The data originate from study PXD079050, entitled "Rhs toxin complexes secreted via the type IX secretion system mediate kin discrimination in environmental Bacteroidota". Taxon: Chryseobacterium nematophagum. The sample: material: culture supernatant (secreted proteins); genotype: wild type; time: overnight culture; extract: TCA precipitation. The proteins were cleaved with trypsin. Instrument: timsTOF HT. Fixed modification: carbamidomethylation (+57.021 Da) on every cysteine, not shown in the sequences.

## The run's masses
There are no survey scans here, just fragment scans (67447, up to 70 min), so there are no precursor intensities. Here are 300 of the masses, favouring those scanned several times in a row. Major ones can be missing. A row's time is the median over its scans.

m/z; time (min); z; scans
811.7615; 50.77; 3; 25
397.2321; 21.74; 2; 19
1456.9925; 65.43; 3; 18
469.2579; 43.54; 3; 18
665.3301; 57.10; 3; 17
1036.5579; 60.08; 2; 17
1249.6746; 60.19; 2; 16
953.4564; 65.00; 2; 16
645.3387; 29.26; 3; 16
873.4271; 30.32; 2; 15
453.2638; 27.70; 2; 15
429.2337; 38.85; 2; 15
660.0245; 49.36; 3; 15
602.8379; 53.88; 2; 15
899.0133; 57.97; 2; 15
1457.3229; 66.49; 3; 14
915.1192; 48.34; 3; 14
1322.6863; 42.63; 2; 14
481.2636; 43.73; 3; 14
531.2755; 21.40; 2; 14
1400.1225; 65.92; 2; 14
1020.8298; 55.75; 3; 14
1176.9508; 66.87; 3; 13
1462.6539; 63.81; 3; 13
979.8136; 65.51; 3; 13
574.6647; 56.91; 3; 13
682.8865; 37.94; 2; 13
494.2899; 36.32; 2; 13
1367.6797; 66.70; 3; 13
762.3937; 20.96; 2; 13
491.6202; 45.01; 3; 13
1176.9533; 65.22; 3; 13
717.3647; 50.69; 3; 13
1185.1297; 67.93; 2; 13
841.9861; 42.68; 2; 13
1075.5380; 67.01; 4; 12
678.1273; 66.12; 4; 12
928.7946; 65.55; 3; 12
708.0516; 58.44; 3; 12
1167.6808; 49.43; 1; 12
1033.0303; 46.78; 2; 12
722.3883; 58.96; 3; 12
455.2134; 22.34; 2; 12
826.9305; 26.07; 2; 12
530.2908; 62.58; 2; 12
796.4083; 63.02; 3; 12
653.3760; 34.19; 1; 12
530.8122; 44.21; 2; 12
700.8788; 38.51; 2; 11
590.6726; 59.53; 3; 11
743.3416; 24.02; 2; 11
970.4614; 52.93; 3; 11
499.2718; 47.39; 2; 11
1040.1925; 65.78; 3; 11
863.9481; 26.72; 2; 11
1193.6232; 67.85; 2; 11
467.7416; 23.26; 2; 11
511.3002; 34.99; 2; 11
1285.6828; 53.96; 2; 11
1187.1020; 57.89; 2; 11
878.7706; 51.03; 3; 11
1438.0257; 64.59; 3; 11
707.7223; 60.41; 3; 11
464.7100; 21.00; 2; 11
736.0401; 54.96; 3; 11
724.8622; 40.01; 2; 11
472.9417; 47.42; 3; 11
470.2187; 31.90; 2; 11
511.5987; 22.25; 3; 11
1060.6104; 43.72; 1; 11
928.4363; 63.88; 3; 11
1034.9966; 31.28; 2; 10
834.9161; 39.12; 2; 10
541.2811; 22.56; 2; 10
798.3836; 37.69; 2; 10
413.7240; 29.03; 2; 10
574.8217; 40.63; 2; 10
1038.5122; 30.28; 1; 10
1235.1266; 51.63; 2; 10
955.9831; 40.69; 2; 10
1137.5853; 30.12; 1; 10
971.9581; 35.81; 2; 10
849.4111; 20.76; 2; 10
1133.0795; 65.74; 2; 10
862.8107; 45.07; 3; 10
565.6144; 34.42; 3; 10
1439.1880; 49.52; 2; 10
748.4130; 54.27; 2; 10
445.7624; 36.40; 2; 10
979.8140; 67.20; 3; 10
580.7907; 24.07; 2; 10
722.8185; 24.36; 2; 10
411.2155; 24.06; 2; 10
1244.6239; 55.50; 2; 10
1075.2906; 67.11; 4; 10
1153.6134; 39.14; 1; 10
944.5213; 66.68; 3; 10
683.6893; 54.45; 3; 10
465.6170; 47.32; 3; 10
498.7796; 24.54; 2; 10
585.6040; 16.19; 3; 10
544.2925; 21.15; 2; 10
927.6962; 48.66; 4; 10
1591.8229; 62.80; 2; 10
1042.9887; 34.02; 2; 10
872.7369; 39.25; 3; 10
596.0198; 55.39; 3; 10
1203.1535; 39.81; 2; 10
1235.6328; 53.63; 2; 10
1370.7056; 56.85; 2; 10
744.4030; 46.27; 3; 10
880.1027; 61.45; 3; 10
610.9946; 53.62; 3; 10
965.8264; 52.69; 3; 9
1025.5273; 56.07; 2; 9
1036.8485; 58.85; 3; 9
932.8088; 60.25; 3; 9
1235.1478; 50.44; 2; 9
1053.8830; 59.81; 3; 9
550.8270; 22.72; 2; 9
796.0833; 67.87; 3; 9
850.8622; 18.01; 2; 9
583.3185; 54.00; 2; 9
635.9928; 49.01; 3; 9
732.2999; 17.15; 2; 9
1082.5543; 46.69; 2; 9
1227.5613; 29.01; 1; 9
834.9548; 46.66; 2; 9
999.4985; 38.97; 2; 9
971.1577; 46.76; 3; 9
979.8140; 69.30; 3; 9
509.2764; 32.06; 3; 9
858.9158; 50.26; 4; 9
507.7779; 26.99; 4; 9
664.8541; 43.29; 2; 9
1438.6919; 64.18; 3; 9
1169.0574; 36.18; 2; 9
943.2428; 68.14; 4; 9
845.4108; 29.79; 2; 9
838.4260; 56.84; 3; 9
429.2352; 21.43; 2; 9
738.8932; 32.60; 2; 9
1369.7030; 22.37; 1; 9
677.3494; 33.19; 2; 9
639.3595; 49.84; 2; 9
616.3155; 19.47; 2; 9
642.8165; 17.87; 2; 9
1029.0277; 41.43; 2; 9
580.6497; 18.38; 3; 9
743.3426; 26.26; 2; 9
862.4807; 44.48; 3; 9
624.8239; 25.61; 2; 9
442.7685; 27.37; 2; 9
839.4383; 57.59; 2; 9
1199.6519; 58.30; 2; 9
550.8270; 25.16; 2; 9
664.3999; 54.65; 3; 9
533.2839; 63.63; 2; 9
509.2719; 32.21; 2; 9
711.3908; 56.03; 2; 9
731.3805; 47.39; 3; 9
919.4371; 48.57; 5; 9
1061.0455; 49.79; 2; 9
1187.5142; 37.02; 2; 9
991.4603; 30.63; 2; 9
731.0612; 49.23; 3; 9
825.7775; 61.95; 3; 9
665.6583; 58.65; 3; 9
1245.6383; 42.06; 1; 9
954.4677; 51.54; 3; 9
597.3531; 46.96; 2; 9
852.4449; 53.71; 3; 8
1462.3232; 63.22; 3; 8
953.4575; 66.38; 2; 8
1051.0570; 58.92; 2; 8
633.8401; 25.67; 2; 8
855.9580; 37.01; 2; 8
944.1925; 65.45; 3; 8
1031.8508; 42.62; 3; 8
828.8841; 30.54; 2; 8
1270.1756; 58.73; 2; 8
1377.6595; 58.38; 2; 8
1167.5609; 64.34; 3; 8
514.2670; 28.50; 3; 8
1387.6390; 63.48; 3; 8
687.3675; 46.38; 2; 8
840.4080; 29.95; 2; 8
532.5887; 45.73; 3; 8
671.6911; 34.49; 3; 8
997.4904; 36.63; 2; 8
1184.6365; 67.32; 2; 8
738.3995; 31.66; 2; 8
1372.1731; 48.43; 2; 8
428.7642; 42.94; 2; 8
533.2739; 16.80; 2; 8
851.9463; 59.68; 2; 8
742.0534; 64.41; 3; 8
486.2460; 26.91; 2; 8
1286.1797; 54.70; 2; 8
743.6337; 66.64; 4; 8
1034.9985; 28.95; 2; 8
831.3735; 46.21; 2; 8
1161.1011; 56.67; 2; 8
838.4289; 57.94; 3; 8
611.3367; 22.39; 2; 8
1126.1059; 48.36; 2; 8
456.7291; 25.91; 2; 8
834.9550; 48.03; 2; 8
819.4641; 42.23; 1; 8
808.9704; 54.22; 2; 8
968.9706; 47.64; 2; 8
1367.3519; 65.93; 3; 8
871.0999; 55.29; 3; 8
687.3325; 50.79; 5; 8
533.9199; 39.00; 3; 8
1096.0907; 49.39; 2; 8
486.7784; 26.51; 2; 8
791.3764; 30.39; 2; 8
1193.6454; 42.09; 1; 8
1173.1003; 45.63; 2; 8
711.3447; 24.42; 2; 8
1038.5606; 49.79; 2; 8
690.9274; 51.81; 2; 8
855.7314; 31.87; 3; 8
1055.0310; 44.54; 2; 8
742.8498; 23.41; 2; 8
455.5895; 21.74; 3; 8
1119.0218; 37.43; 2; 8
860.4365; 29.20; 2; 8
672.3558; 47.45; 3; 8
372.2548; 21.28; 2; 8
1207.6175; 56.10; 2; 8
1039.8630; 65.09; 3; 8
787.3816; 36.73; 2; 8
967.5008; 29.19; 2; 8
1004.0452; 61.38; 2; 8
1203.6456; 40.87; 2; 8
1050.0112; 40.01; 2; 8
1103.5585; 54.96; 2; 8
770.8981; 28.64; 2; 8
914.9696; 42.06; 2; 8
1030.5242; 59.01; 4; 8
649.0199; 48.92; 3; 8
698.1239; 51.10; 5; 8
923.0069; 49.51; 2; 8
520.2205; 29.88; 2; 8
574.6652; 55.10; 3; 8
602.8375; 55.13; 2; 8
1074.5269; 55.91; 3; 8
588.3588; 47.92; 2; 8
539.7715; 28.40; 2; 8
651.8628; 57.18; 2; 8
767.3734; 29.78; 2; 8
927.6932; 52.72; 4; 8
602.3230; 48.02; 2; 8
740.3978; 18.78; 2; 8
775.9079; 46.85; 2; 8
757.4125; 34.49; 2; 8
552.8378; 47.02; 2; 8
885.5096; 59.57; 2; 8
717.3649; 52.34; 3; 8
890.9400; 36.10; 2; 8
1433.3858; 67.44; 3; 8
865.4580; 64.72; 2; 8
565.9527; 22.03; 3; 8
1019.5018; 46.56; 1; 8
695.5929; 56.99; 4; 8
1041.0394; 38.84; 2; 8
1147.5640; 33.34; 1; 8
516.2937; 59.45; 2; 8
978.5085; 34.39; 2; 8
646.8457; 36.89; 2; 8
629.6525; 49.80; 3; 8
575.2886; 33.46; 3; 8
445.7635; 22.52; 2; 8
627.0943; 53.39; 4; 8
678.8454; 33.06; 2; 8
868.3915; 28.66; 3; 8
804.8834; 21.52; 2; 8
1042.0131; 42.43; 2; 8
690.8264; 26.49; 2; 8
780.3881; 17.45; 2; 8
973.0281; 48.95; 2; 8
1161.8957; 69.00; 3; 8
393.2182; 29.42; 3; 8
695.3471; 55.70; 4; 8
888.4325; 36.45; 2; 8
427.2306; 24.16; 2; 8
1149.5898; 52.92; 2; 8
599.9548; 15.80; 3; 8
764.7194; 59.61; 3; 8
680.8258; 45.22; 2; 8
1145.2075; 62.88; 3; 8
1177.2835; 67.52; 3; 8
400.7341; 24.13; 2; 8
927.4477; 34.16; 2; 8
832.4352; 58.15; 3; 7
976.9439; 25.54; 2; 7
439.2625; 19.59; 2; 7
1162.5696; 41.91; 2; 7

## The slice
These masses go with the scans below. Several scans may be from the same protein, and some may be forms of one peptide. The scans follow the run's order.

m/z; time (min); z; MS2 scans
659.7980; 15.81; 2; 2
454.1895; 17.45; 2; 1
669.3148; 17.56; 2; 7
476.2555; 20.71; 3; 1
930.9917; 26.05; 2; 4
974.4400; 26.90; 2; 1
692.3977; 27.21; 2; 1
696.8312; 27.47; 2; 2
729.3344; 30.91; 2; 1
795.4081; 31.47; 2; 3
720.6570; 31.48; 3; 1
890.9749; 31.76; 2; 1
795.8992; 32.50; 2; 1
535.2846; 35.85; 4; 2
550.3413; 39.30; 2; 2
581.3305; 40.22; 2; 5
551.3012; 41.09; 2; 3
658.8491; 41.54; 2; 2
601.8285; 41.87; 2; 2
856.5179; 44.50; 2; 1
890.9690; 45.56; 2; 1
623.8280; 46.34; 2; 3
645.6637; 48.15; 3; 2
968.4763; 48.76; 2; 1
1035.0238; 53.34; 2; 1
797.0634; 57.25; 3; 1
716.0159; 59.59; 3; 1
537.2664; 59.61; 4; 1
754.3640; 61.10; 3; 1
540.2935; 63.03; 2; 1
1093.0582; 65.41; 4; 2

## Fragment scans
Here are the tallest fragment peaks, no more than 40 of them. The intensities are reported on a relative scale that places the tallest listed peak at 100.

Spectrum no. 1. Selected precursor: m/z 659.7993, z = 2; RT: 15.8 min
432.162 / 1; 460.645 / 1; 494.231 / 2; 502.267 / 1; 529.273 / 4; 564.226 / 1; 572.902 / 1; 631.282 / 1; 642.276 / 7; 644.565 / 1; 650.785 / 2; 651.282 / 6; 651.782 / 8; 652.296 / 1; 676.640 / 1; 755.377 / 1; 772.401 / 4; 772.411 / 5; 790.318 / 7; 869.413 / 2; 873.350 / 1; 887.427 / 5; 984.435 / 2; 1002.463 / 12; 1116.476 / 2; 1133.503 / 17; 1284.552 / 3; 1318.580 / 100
Best match: GQMDDSRPGNNK, confident
Fragment ions:
- b4, 432.16
- y5, 529.27
- y11 2+, 631.28
- precursor-H2O 2+, 650.79
- precursor-NH3 2+, 651.28
- precursor-NH3 2+ M+1, 651.78
- y7-NH3, 755.38
- y7, 772.40
- b7, 790.32
- y8-H2O, 869.41
- y8, 887.43
- y9-H2O, 984.44
- y9, 1002.46
- y10-NH3, 1116.48
- y10, 1133.50
- precursor, 1318.58

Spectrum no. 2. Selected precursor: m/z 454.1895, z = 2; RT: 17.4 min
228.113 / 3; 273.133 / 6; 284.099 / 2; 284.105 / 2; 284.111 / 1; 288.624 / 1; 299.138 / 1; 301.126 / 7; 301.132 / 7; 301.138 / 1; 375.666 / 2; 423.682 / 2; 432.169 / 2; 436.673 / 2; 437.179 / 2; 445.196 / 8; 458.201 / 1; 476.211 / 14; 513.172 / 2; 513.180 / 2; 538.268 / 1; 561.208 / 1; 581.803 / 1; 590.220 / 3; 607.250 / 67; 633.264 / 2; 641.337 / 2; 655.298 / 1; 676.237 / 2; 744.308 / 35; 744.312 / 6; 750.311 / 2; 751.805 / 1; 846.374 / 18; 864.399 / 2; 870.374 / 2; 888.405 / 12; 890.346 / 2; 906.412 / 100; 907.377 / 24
Best match: YHMEDGR, confident
Fragment ions:
- a2, 273.13
- b2, 301.13
- b3, 432.17
- y4-H2O, 458.20
- y4, 476.21
- int(HMED), 513.17
- b4, 561.21
- y5-NH3, 590.22
- y5, 607.25
- b5, 676.24
- y6, 744.31
- precursor, 907.38

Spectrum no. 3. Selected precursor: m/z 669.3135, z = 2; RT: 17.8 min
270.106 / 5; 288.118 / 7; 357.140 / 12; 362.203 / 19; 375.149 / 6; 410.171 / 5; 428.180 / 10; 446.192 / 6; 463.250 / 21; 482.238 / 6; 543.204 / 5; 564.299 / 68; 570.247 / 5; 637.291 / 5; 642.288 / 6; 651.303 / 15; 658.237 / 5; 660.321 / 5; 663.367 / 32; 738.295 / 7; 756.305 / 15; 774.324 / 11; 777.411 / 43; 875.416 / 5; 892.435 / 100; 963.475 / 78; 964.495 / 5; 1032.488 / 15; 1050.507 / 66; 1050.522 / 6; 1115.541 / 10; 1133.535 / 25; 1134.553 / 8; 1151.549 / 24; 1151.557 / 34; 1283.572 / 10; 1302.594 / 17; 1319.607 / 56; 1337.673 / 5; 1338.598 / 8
Best match: TGEGRMENNTTK, doubtful
Fragment ions:
- b3-H2O, 270.11
- b3, 288.12
- y4, 463.25
- y9-H2O, 1032.49
- y9, 1050.51
Probably mixed in: GETSANNVTTSQK, 2+, precursor 668.82. Ions: y3 362.20, b4 375.15, y5 564.30, y6 663.37, y7 777.41

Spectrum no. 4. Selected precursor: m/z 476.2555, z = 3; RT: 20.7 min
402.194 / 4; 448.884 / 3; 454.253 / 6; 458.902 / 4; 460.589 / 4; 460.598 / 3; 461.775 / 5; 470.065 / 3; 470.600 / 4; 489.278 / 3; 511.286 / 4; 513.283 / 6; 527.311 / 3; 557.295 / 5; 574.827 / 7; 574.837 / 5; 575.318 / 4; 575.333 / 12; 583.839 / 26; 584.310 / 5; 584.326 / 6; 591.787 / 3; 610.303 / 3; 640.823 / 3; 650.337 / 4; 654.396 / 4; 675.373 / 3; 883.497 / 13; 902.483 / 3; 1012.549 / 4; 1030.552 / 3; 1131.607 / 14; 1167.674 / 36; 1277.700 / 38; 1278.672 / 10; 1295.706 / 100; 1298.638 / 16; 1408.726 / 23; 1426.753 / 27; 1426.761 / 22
Best match: MENLREELKHK, fairly confident
Fragment ions:
- y9-H2O 2+, 574.83
- y9-NH3 2+, 575.32
- y9 2+, 583.84
- b10 2+, 640.82
- y5, 654.40
- y10-H2O, 1277.70
- y10-NH3, 1278.67
- y10, 1295.71
- precursor, 1426.75

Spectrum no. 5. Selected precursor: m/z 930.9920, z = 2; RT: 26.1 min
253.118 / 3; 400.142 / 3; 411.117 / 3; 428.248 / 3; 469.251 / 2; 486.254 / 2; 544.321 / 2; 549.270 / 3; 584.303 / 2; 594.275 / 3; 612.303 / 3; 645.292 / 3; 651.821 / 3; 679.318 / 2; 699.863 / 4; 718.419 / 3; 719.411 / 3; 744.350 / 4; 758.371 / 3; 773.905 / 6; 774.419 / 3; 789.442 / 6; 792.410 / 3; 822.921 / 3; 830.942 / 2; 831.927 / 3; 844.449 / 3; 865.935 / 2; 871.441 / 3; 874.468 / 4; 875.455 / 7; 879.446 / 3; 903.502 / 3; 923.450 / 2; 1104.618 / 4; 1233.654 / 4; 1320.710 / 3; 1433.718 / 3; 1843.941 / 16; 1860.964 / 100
Best match: ISNINSESINASKQEVK, fairly confident
Fragment ions:
- b4, 428.25
- y4-NH3, 486.25
- b6-NH3, 612.30
- y12-NH3 2+, 651.82
- y6, 718.42
- b7, 758.37
- y14 2+, 773.91
- y7, 789.44
- y15 2+, 830.94
- y16-NH3 2+, 865.94
- y8, 903.50
- y13, 1433.72
- precursor, 1860.96

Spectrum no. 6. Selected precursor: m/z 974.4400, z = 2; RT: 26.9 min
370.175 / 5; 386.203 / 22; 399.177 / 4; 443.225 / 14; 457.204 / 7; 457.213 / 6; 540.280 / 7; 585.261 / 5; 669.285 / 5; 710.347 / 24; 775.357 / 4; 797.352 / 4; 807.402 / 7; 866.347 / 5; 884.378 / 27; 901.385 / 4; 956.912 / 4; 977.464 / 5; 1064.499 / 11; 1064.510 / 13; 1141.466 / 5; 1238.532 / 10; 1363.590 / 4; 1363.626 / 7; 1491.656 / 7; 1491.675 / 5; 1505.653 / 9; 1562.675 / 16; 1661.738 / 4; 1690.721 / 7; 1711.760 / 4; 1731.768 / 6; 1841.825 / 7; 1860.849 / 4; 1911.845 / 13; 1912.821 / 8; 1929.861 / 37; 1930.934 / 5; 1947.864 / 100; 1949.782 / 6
Best match: none found

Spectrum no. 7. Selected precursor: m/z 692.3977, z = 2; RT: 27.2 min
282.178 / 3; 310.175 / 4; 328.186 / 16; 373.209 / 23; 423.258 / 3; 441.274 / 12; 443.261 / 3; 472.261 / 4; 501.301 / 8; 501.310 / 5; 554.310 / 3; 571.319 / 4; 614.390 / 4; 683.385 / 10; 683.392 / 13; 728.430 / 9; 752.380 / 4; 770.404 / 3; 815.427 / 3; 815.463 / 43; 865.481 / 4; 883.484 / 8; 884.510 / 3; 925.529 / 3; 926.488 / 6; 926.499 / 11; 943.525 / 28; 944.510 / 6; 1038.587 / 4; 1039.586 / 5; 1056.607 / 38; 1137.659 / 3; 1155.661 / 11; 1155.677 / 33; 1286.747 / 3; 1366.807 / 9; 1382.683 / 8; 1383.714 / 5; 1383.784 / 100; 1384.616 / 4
Best match: EVVIQSNLKPEK, confident
Fragment ions:
- b3-H2O, 310.18
- b3, 328.19
- y3, 373.21
- b4-H2O, 423.26
- b4, 441.27
- int(SNLK), 443.26
- y8 2+, 472.26
- y4, 501.30
- y5, 614.39
- precursor-H2O 2+, 683.39
- y6, 728.43
- b7-H2O, 752.38
- b7, 770.40
- y7, 815.46
- b8-H2O, 865.48
- b8, 883.48
- y8-NH3, 926.50
- y8, 943.53
- y9-H2O, 1038.59
- y9-NH3, 1039.59
- y9, 1056.61
- y10-H2O, 1137.66
- y10, 1155.68
- precursor, 1383.78

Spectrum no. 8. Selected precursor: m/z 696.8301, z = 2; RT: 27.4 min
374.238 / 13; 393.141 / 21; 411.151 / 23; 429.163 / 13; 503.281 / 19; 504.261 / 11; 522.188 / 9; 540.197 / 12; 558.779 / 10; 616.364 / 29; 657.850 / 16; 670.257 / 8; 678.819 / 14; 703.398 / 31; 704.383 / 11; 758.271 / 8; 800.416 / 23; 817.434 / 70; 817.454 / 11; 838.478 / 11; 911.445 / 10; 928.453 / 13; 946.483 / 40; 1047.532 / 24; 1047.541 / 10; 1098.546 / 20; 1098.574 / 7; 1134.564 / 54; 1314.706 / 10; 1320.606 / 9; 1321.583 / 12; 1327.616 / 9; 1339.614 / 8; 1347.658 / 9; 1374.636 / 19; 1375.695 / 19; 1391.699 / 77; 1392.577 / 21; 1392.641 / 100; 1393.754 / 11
Best match: not identified

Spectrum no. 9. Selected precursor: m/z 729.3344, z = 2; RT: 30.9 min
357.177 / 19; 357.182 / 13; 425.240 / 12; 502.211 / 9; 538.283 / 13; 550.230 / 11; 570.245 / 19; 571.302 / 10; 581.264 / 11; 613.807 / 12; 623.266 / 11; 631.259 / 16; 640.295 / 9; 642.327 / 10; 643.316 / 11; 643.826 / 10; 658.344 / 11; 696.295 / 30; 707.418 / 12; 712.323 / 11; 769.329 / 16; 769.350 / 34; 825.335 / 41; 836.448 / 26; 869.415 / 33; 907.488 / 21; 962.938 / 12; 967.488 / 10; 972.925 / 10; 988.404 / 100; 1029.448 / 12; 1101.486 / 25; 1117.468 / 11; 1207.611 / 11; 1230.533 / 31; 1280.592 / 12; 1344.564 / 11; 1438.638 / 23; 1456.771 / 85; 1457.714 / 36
Best match: INELYEDYNER, confident
Fragment ions:
- b3, 357.18
- y4, 581.26
- y5, 696.30
- y6, 825.34
- y7, 988.40
- y8, 1101.49
- y9, 1230.53
- y10, 1344.56

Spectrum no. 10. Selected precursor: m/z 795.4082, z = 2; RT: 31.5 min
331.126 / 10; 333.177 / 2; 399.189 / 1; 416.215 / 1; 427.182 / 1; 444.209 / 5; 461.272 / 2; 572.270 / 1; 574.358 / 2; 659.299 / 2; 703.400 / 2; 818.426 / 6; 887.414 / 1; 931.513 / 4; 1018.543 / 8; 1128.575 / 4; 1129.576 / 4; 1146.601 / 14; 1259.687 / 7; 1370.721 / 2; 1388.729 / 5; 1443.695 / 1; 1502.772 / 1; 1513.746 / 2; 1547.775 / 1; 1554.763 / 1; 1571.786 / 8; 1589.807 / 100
Best match: SNEIQSLDELKGEK, confident
Fragment ions:
- b3, 331.13
- y3, 333.18
- a4, 416.22
- b4-NH3, 427.18
- b4, 444.21
- y4, 461.27
- b5, 572.27
- y5, 574.36
- b6, 659.30
- y6, 703.40
- y7, 818.43
- b8, 887.41
- y8, 931.51
- y9, 1018.54
- y10-NH3, 1129.58
- y10, 1146.60
- y11, 1259.69
- y12-H2O, 1370.72
- y12, 1388.73
- b13, 1443.70
- y13, 1502.77
- precursor, 1589.81

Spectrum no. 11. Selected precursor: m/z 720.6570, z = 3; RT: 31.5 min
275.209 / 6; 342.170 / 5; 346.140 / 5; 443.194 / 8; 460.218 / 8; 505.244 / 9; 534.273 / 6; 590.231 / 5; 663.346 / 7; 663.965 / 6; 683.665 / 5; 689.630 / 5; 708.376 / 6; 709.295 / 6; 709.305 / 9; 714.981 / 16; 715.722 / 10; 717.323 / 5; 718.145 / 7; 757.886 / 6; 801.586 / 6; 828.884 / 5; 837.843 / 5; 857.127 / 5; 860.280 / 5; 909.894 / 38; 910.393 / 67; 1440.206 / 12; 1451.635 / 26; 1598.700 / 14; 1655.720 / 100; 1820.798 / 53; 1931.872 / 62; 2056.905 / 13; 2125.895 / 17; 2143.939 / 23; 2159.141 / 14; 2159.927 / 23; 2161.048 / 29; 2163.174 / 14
Best match: NNIYGFCSSYCKDEFKK, fairly confident
Fragment ions:
- y2, 275.21
- b4, 505.24
- precursor-NH3 3+, 714.98
- y14 2+, 909.89
- y14 2+ M+1, 910.39
- y11, 1451.64
- y12, 1598.70
- y13, 1655.72
- y15, 1931.87

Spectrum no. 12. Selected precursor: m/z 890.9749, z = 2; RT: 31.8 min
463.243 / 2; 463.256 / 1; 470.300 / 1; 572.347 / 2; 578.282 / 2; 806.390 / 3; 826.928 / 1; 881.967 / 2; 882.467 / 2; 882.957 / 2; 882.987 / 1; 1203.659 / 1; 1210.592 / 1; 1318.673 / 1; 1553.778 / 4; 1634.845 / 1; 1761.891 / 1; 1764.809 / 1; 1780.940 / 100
Best match: KVEITFEKLDDNTTK, confident
Fragment ions:
- y4, 463.26
- b4, 470.30
- y5, 578.28
- y7, 806.39
- y14 2+, 826.93
- precursor-H2O 2+, 881.97
- precursor-NH3 2+, 882.47
- b10, 1203.66
- y10, 1210.59
- b11, 1318.67
- y13, 1553.78
- b14, 1634.85
- precursor, 1780.94

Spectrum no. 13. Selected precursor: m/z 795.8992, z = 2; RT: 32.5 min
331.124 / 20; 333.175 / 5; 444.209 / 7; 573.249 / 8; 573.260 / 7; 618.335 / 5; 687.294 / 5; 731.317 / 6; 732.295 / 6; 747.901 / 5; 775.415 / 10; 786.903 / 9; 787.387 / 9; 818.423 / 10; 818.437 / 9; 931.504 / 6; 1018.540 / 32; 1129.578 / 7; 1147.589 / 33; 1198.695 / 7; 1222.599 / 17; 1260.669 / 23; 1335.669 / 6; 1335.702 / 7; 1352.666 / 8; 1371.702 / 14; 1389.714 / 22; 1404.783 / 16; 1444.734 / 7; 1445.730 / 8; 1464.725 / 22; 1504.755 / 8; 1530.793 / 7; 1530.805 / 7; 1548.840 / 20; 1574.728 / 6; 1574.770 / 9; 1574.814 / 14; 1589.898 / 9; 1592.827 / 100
Relative to scan 10, this peptide measures about 0.98 Da heavier. Shared peaks include that scan's b3, b4, y3, y7, y8 and y9. Moved by the same mass: scan 10's b5 to 573.25, y10 to 1147.59, y11 to 1260.67, y12 to 1389.71.
Best match: SNEIQ[Deamidated]SLDELKGEK, confident
Fragment ions:
- b3, 331.12
- y3, 333.18
- b4, 444.21
- b5, 573.25
- precursor-NH3 2+, 787.39
- y7, 818.42
- y8, 931.50
- y9, 1018.54
- y10-H2O, 1129.58
- y10, 1147.59
- y11, 1260.67
- y12-H2O, 1371.70
- y12, 1389.71

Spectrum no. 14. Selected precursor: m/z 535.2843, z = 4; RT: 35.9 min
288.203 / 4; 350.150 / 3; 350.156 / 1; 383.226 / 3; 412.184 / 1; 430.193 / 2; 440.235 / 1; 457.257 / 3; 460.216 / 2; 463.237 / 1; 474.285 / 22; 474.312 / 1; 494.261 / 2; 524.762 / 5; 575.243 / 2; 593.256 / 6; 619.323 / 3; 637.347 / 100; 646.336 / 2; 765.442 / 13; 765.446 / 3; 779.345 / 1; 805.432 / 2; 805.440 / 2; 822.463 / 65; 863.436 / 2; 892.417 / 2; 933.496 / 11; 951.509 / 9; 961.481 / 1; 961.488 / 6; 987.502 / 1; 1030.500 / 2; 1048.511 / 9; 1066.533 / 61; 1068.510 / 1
Best match: none found
A peptide near this m/z would explain some peaks: M[Oxidation]SLADDEGKYWLR, 3+, precursor 533.92. Ions: y2 288.20, y3 474.29, y4 637.35, y5 765.44, y6 822.46, y7 951.51, y8 1066.53

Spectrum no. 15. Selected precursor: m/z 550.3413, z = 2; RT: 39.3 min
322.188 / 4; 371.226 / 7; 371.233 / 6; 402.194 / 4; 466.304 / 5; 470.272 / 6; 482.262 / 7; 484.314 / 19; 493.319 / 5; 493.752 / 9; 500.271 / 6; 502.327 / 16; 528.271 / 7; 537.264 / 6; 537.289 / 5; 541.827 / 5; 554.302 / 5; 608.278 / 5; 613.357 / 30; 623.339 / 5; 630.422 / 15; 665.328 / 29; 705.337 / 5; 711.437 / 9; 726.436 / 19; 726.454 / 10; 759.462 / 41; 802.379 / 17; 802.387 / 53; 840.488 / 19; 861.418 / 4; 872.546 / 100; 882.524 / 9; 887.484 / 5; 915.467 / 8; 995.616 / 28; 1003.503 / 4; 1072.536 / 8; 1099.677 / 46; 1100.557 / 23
Best match: NILEKLEIK, confident
Fragment ions:
- y3-H2O, 371.23
- int(LEK), 371.23
- y4-H2O, 484.31
- y8 2+, 493.32
- int(EKLE), 500.27
- y4, 502.33
- precursor-NH3 2+, 541.83
- y5, 630.42
- b6, 711.44
- y6, 759.46
- b7, 840.49
- y7, 872.55
- precursor, 1099.68

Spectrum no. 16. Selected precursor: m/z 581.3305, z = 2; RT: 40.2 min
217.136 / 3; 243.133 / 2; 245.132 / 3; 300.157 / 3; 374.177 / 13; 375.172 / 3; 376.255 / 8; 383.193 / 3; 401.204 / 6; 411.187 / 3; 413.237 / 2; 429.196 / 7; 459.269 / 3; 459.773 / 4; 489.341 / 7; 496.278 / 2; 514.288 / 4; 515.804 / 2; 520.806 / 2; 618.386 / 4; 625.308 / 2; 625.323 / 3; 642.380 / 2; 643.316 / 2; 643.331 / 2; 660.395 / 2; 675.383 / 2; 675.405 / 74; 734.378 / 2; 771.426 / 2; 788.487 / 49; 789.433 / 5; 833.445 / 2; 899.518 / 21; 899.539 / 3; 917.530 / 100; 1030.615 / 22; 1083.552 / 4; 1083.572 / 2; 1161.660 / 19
Best match: no confident match

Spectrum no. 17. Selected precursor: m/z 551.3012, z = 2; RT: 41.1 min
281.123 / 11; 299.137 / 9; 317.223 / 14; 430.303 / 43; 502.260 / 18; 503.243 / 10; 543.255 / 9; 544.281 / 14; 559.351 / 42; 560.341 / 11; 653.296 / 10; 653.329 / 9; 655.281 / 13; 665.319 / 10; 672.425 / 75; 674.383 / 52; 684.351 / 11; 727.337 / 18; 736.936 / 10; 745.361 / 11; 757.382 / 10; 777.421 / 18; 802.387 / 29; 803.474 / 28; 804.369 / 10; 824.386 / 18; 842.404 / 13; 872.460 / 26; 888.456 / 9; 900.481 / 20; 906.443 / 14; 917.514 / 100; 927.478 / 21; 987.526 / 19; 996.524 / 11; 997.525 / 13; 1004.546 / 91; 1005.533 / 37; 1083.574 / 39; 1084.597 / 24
Best match: PSNMLELGIK, confident
Fragment ions:
- b3-H2O, 281.12
- b3, 299.14
- y3, 317.22
- y4, 430.30
- b5, 543.26
- y5, 559.35
- b6-NH3, 655.28
- y6, 672.43
- y7, 803.47
- b8-H2O, 824.39
- b8, 842.40
- y8-NH3, 900.48
- y8, 917.51
- y9-NH3, 987.53
- y9, 1004.55

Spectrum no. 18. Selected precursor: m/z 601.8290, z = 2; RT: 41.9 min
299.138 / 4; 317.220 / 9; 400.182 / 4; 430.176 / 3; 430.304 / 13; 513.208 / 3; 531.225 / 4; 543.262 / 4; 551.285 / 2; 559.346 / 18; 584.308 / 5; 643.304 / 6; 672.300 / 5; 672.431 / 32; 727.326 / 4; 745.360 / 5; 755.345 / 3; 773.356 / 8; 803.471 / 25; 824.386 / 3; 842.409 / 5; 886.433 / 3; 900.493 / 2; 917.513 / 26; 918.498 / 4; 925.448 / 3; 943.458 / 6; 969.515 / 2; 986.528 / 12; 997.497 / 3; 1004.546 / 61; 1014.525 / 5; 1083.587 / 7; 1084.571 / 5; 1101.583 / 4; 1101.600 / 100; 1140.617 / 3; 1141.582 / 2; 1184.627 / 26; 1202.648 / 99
Relative to scan 17, the neutral mass is about 101.06 Da heavier. Shared peaks include scan 17's y3, y4, y5, y6, y7, y8 and y9. Moved by the same mass: that scan's b3 to 400.18 (b4 here), b8 to 943.46 (b9 here).
Best match: TPSNMLELGIK, confident
Fragment ions:
- int(PSN), 299.14
- y3, 317.22
- b4, 400.18
- int(PSNM), 430.18
- y4, 430.30
- b5, 531.23
- int(PSNML), 543.26
- y5, 559.35
- int(PSNMLE), 672.30
- y6, 672.43
- a7, 745.36
- b7-H2O, 755.35
- b7, 773.36
- y7, 803.47
- b8, 886.43
- y8-NH3, 900.49
- y8, 917.51
- b9-H2O, 925.45
- b9, 943.46
- y9-H2O, 986.53
- y9, 1004.55
- y10-H2O, 1083.59
- y10-NH3, 1084.57
- y10, 1101.60
- precursor, 1202.65

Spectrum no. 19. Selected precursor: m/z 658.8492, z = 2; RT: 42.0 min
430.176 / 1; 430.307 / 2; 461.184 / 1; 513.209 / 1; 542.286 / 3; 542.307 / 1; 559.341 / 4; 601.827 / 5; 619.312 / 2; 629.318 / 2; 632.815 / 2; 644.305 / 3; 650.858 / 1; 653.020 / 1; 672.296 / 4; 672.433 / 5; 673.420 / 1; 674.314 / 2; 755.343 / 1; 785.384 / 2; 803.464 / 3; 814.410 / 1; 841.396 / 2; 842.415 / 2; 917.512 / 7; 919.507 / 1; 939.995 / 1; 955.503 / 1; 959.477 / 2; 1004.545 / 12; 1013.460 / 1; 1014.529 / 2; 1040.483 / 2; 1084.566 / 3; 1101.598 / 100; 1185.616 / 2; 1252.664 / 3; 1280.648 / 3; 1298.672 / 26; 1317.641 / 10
Against scan 18, the neutral mass is about 114.04 Da heavier. The peaks in common include that scan's y4, y5, y6, y7, y8, y9 and y10.
Best match: NTPSNMLELGIK, confident
Fragment ions:
- int(PSNM), 430.18
- y4, 430.31
- y10-H2O 2+, 542.31
- y5, 559.34
- y11 2+, 601.83
- y6, 672.43
- y7, 803.46
- y8, 917.51
- y9, 1004.55
- b10-NH3, 1040.48
- y10-NH3, 1084.57
- y10, 1101.60
- y11-NH3, 1185.62

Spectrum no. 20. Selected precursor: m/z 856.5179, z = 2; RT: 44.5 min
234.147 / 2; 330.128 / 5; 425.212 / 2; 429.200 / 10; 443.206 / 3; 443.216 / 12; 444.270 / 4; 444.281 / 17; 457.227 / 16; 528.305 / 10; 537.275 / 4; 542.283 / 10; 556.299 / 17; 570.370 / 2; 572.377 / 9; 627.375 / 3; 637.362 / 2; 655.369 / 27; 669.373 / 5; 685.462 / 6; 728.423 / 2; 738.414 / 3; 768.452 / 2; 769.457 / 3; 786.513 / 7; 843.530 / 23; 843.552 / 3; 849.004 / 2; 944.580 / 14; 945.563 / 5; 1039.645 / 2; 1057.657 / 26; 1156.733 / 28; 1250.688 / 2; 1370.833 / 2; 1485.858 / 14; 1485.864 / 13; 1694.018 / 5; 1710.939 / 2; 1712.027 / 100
Best match: LIDDVVITGTIKPISK, confident
Fragment ions:
- y2, 234.15
- int(DDV), 330.13
- int(DDVV), 429.20
- int(IDDV), 443.22
- y4, 444.28
- b4, 457.23
- a5, 528.31
- b5, 556.30
- y5, 572.38
- a6, 627.38
- b6-H2O, 637.36
- b6, 655.37
- y6, 685.46
- b7, 768.45
- y7, 786.51
- y8, 843.53
- y9, 944.58
- y10-H2O, 1039.65
- y10, 1057.66
- y11, 1156.73
- y13, 1370.83
- y14, 1485.86
- precursor, 1712.03

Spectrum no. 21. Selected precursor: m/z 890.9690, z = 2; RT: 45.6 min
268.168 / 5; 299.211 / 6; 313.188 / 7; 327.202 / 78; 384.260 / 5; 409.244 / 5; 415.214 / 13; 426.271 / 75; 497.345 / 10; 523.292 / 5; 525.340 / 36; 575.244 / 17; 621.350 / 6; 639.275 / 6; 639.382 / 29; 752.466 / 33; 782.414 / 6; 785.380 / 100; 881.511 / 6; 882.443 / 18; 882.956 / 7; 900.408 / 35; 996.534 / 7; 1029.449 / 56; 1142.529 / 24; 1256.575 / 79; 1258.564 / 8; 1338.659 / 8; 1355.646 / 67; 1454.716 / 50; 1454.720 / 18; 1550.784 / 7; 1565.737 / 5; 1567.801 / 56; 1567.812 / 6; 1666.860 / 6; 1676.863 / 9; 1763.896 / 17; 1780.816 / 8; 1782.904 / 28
Best match: NVIVVNIEDPICHMK, confident
Fragment ions:
- a3, 299.21
- int(VVN), 313.19
- b3, 327.20
- b4-NH3, 409.24
- y3, 415.21
- b4, 426.27
- a5, 497.35
- b5, 525.34
- y4, 575.24
- int(PICHM), 639.28
- b6, 639.38
- b7, 752.47
- y6, 785.38
- b8, 881.51
- precursor-NH3 2+, 882.44
- y7, 900.41
- b9, 996.53
- y8, 1029.45
- y9, 1142.53
- y10, 1256.58
- y11, 1355.65
- y12, 1454.72
- y13-NH3, 1550.78
- y13, 1567.80
- y14, 1666.86

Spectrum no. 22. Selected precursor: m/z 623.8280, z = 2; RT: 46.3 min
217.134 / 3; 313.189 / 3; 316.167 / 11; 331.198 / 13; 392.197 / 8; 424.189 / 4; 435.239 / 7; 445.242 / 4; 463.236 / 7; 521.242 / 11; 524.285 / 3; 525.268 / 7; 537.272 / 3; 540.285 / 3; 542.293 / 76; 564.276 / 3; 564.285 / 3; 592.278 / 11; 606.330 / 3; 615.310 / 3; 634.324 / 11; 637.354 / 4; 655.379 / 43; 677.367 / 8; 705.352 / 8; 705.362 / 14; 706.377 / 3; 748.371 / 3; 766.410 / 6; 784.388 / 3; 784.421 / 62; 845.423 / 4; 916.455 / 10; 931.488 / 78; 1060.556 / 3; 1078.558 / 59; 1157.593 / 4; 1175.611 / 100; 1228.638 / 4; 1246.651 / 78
Best match: APFFELPNPSK, confident
Fragment ions:
- y3-H2O, 313.19
- b3, 316.17
- y3, 331.20
- int(PFF), 392.20
- int(FFE), 424.19
- a4, 435.24
- y4, 445.24
- b4, 463.24
- int(PFFE), 521.24
- y5-H2O, 524.29
- y5-NH3, 525.27
- int(FFEL), 537.27
- y5, 542.29
- a5, 564.29
- b5, 592.28
- precursor-NH3 2+, 615.31
- int(PFFEL), 634.32
- y6, 655.38
- a6, 677.37
- b6, 705.36
- y7-H2O, 766.41
- y7, 784.42
- b8, 916.46
- y8, 931.49
- y9-H2O, 1060.56
- y9, 1078.56
- y10-H2O, 1157.59
- y10, 1175.61
- precursor, 1246.65

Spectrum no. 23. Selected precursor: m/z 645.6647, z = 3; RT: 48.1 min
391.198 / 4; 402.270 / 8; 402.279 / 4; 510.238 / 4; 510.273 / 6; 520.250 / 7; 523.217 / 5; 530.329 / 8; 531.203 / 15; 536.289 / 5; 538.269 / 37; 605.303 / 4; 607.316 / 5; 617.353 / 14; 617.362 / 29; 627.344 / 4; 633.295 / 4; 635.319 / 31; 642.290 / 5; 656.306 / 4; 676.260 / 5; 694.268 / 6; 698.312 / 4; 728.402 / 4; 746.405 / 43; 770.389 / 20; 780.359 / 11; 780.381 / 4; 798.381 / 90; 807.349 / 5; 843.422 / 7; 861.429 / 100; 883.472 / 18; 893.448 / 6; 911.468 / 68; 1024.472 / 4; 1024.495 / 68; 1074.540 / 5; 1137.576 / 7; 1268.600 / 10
Best match: KFDFPYLYDESQAIAK, fairly confident
Fragment ions:
- b3, 391.20
- y4, 402.27
- a4, 510.27
- b4-H2O, 520.25
- int(DFPY), 523.22
- y5, 530.33
- b4, 538.27
- y6, 617.36
- b5, 635.32
- y7-H2O, 728.40
- y7, 746.41
- a6, 770.39
- b6, 798.38
- y8-H2O, 843.42
- y8, 861.43
- a7, 883.47
- b7-H2O, 893.45
- b7, 911.47
- y9, 1024.50
- b8, 1074.54
- y10, 1137.58

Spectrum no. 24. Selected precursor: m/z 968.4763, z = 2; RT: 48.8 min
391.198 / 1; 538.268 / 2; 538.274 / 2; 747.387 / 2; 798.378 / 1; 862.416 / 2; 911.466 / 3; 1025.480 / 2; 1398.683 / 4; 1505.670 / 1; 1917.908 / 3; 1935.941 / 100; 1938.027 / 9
Compared with scan 23, this peptide measures about 0.97 Da heavier. Recurring here: that scan's b3, b4, b6 and b7. Moved by the same mass: scan 23's y7 to 747.39, y9 to 1025.48.
Best match: KFDFPYLYDESQ[Deamidated]AIAK, leaning
Fragment ions:
- b3, 391.20
- b4, 538.27
- y7, 747.39
- b6, 798.38
- y8, 862.42
- b7, 911.47
- y9, 1025.48
- y12, 1398.68
- precursor, 1935.94

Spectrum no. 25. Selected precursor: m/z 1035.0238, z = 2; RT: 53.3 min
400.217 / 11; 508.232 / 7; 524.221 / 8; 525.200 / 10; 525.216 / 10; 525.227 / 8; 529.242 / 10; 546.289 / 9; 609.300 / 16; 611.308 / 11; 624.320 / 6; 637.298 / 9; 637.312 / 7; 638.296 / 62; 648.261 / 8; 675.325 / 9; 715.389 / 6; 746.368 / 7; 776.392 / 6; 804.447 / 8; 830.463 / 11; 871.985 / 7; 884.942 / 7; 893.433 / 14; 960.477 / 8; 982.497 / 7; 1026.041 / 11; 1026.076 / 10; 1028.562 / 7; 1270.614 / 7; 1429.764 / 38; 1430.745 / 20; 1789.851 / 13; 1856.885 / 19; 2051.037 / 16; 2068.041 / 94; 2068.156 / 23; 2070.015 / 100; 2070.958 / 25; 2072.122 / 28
Best match: VIVFNNNDFIFAEEQAAK, fairly confident
Fragment ions:
- y4-NH3, 400.22
- y5, 546.29
- y6, 675.33
- y7, 746.37
- y8, 893.43
- y16, 1856.89

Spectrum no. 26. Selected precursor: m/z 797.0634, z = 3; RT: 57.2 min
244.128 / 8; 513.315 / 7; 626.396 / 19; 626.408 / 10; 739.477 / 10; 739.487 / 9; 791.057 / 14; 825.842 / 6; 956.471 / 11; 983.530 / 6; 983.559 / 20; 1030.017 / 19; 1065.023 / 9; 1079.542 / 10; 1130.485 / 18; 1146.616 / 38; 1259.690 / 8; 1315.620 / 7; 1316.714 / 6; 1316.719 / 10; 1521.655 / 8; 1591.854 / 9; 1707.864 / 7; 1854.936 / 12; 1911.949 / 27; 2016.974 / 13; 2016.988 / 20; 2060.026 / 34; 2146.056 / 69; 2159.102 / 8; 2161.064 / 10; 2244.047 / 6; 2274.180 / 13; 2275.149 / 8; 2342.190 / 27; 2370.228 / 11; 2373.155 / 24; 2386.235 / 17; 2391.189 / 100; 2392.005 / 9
Best match: DKSFGFDFEGIYDEIITHKK, confident
Fragment ions:
- b2, 244.13
- y4, 513.32
- y5, 626.40
- y6, 739.49
- precursor-H2O 3+, 791.06
- b14 2+, 825.84
- y16 2+, 956.47
- y8, 983.56
- y17 2+, 1030.02
- y18-NH3 2+, 1065.02
- b10, 1130.49
- y9, 1146.62
- y10, 1259.69
- y11, 1316.72
- b13, 1521.66
- y14, 1707.86
- y15, 1854.94
- y16, 1911.95
- y18, 2146.06
- y19, 2274.18

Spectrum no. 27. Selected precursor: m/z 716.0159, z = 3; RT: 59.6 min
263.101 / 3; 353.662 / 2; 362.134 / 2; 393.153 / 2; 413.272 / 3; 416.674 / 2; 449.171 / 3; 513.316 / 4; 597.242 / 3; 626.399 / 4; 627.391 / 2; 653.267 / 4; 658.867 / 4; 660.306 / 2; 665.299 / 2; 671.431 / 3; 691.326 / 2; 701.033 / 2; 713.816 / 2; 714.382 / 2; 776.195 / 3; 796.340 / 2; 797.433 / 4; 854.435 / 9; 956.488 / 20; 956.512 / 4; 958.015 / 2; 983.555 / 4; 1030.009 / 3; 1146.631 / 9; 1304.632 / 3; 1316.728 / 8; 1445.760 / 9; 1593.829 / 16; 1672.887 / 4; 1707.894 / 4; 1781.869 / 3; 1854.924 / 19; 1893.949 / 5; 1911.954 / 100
Relative to scan 26, this peptide measures about 243.14 Da lighter. The peaks in common include scan 26's y5, y8, y9, y11, y15, y16, y16 2+ and y17 2+.
Best match: SFGFDFEGIYDEIITHKK, fairly confident
Fragment ions:
- int(DFEG), 449.17
- y4, 513.32
- y5, 626.40
- y11 2+, 658.87
- y12-H2O 2+, 714.38
- y14 2+, 854.44
- y16 2+, 956.49
- y8, 983.56
- y17 2+, 1030.01
- y9, 1146.63
- y11, 1316.73
- y12, 1445.76
- y15, 1854.92
- y16-H2O, 1893.95
- y16, 1911.95

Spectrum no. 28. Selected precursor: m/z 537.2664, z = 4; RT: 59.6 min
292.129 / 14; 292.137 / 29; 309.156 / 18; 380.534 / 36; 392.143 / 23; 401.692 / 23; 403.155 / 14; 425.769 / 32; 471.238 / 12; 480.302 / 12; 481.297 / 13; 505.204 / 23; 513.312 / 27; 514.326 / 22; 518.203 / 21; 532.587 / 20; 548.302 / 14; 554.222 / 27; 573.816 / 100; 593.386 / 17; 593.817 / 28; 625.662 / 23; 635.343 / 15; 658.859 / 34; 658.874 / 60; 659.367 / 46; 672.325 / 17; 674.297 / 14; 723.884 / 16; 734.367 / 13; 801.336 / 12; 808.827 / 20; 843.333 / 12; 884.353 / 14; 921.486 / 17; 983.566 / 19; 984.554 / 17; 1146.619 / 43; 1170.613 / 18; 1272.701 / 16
Same neutral mass as scan 27, at another charge and at about the same time. The peaks in common include that scan's y4, y8, y9 and y11 2+.
Best match: SFGFDFEGIYDEIITHKK, fairly confident
Fragment ions:
- b3, 292.13
- int(DFE), 392.14
- y7-H2O 2+, 425.77
- y4, 513.31
- b5, 554.22
- y9 2+, 573.82
- y11 2+, 658.86
- y11 2+ M+1, 659.37
- y8, 983.57
- y9, 1146.62

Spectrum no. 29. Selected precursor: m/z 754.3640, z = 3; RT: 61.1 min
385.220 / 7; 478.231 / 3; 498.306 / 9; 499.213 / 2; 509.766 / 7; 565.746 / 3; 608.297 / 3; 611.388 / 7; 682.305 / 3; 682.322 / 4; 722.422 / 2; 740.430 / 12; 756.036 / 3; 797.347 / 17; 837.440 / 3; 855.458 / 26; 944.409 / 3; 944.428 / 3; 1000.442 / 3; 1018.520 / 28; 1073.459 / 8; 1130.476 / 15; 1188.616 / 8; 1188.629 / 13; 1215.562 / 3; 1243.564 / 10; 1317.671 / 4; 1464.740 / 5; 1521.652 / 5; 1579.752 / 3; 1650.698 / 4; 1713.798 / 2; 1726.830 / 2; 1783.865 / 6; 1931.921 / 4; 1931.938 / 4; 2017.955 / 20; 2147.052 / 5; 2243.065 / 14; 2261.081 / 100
Against scan 26, the neutral mass is about 128.10 Da lighter. Recurring here: scan 26's b10 and b13. Moved by the same mass: scan 26's y4 to 385.22 (y3 here), y5 to 498.31 (y4 here), y6 to 611.39 (y5 here), y8 to 855.46 (y7 here), y9 to 1018.52 (y8 here).
Best match: DKSFGFDFEGIYDEIITHK, confident
Fragment ions:
- y3, 385.22
- b4, 478.23
- y4, 498.31
- y8 2+, 509.77
- b10 2+, 565.75
- y5, 611.39
- b6, 682.32
- y6-H2O, 722.42
- y6, 740.43
- b7, 797.35
- y7-H2O, 837.44
- y7, 855.46
- b8, 944.41
- y8, 1018.52
- b9, 1073.46
- b10, 1130.48
- y10, 1188.63
- a11, 1215.56
- b11, 1243.56
- y11, 1317.67
- y12, 1464.74
- b13, 1521.65
- y13, 1579.75
- b14, 1650.70
- y14, 1726.83
- y15, 1783.87
- y17, 2017.96
- precursor, 2261.08

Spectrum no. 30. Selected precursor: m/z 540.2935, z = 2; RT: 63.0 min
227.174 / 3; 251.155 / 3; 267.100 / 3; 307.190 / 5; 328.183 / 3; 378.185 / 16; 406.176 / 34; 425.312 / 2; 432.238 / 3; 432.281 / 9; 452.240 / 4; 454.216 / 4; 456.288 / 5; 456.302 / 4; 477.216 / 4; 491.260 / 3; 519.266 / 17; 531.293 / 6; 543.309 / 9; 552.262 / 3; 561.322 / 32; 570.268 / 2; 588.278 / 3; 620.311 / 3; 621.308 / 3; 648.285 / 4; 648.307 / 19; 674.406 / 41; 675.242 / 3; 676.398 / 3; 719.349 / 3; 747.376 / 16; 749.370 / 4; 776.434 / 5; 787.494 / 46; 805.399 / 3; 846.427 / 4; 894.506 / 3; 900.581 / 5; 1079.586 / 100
Best match: EQNLYVVSK, tentative; alternatively FGVRSAMPSK, doubtful
Different peptides fit this precursor.
Fragment ions for the first candidate:
- y4, 432.28
- precursor-H2O 2+, 531.29
- b5, 648.31
- b6, 747.38
- b7, 846.43

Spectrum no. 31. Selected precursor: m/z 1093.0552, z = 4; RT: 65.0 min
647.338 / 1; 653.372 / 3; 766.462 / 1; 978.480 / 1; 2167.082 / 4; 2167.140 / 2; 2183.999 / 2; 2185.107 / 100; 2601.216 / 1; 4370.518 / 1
Best match: DTLTGEVNFLKYLFLTELSQVQTHISDTNVILSMDNNR, tentative
Fragment ions:
- y19-H2O, 2167.08
- b19-H2O, 2167.14
- b19, 2185.11

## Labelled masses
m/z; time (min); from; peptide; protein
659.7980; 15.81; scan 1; GQMDDSRPGNNK; Thioredoxin family protein (A0A3M7L736)
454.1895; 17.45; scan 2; YHMEDGR; Activator of HSP90 ATPase (A0A3M7LAP4)
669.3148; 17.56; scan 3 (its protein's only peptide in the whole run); TGEGRMENNTTK (only a guess); Uncharacterized protein (A0A3M7TJ63), if the peptide is right (rests on one peptide)
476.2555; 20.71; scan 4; MENLREELKHK; Acyl carrier protein (A0A3M7TDZ8)
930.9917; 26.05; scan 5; ISNINSESINASKQEVK; Uncharacterized protein (A0A3M7L7W7)
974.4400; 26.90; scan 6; not assigned; -
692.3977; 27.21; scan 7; EVVIQSNLKPEK; TonB-dependent receptor (A0A3M7L7Z6)
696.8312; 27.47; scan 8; not assigned; -
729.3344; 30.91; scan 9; INELYEDYNER; Thioredoxin family protein (A0A3M7L736)
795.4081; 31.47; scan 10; SNEIQSLDELKGEK; Thioredoxin family protein (A0A3M7L736)
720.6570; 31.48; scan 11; NNIYGFCSSYCKDEFKK; YHS domain-containing protein (A0A3M7LFX1)
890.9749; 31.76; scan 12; KVEITFEKLDDNTTK; Activator of HSP90 ATPase (A0A3M7LAP4)
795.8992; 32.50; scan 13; SNEIQ[Deamidated]SLDELKGEK; Thioredoxin family protein (A0A3M7L736)
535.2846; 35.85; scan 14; not assigned; -
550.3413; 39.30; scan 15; NILEKLEIK; murD
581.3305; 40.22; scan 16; not assigned; -
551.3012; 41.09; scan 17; PSNMLELGIK; Thioredoxin family protein (A0A3M7L736)
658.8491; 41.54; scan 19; NTPSNMLELGIK; Thioredoxin family protein (A0A3M7L736)
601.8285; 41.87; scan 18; TPSNMLELGIK; Thioredoxin family protein (A0A3M7L736)
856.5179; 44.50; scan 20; LIDDVVITGTIKPISK; TonB-dependent receptor (A0A3M7L7Z6)
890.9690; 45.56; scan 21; NVIVVNIEDPICHMK; YHS domain-containing protein (A0A3M7LFX1)
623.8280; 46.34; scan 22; APFFELPNPSK; Thioredoxin family protein (A0A3M7L736)
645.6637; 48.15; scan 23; KFDFPYLYDESQAIAK; Thioredoxin family protein (A0A3M7L736)
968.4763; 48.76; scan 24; KFDFPYLYDESQ[Deamidated]AIAK (uncertain); Thioredoxin family protein (A0A3M7L736), if the peptide is right
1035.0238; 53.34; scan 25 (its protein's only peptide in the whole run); VIVFNNNDFIFAEEQAAK; queE (rests on one peptide)
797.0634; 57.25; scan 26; DKSFGFDFEGIYDEIITHKK; Activator of HSP90 ATPase (A0A3M7LAP4)
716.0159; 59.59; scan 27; SFGFDFEGIYDEIITHKK; Activator of HSP90 ATPase (A0A3M7LAP4)
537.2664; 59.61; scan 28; SFGFDFEGIYDEIITHKK; Activator of HSP90 ATPase (A0A3M7LAP4)
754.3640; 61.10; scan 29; DKSFGFDFEGIYDEIITHK; Activator of HSP90 ATPase (A0A3M7LAP4)
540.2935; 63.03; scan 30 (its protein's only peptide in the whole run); EQNLYVVSK (only a guess); Periplasmic chaperone PpiD (A0A3M7TD75), if the peptide is right (rests on one peptide)
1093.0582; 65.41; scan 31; DTLTGEVNFLKYLFLTELSQVQTHISDTNVILSMDNNR (uncertain); -

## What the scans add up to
- Scans 1, 9, 10, 13, 17, 18, 19, 22 and 23: 8 peptides of Thioredoxin family protein (D1632_16400, A0A3M7L736). These scans cover residues 2-38, 59-69, 100-115 and 138-149 of its 184 residues. Scan 24 may belong here too.
- Scans 2, 12, 26, 27, 28 and 29: 5 peptides of Activator of HSP90 ATPase (D1632_12810, A0A3M7LAP4). These scans cover residues 60-79 and 82-103 of its 137 residues.
- Scans 7 and 20: 2 peptides of TonB-dependent receptor (D1632_15065, A0A3M7L7Z6). These scans cover residues 46-61 and 456-467 of its 690 residues.
- Scans 11 and 21: 2 peptides of YHS domain-containing protein (D1632_03680, A0A3M7LFX1). These scans cover residues 40-54 and 67-83 of its 91 residues.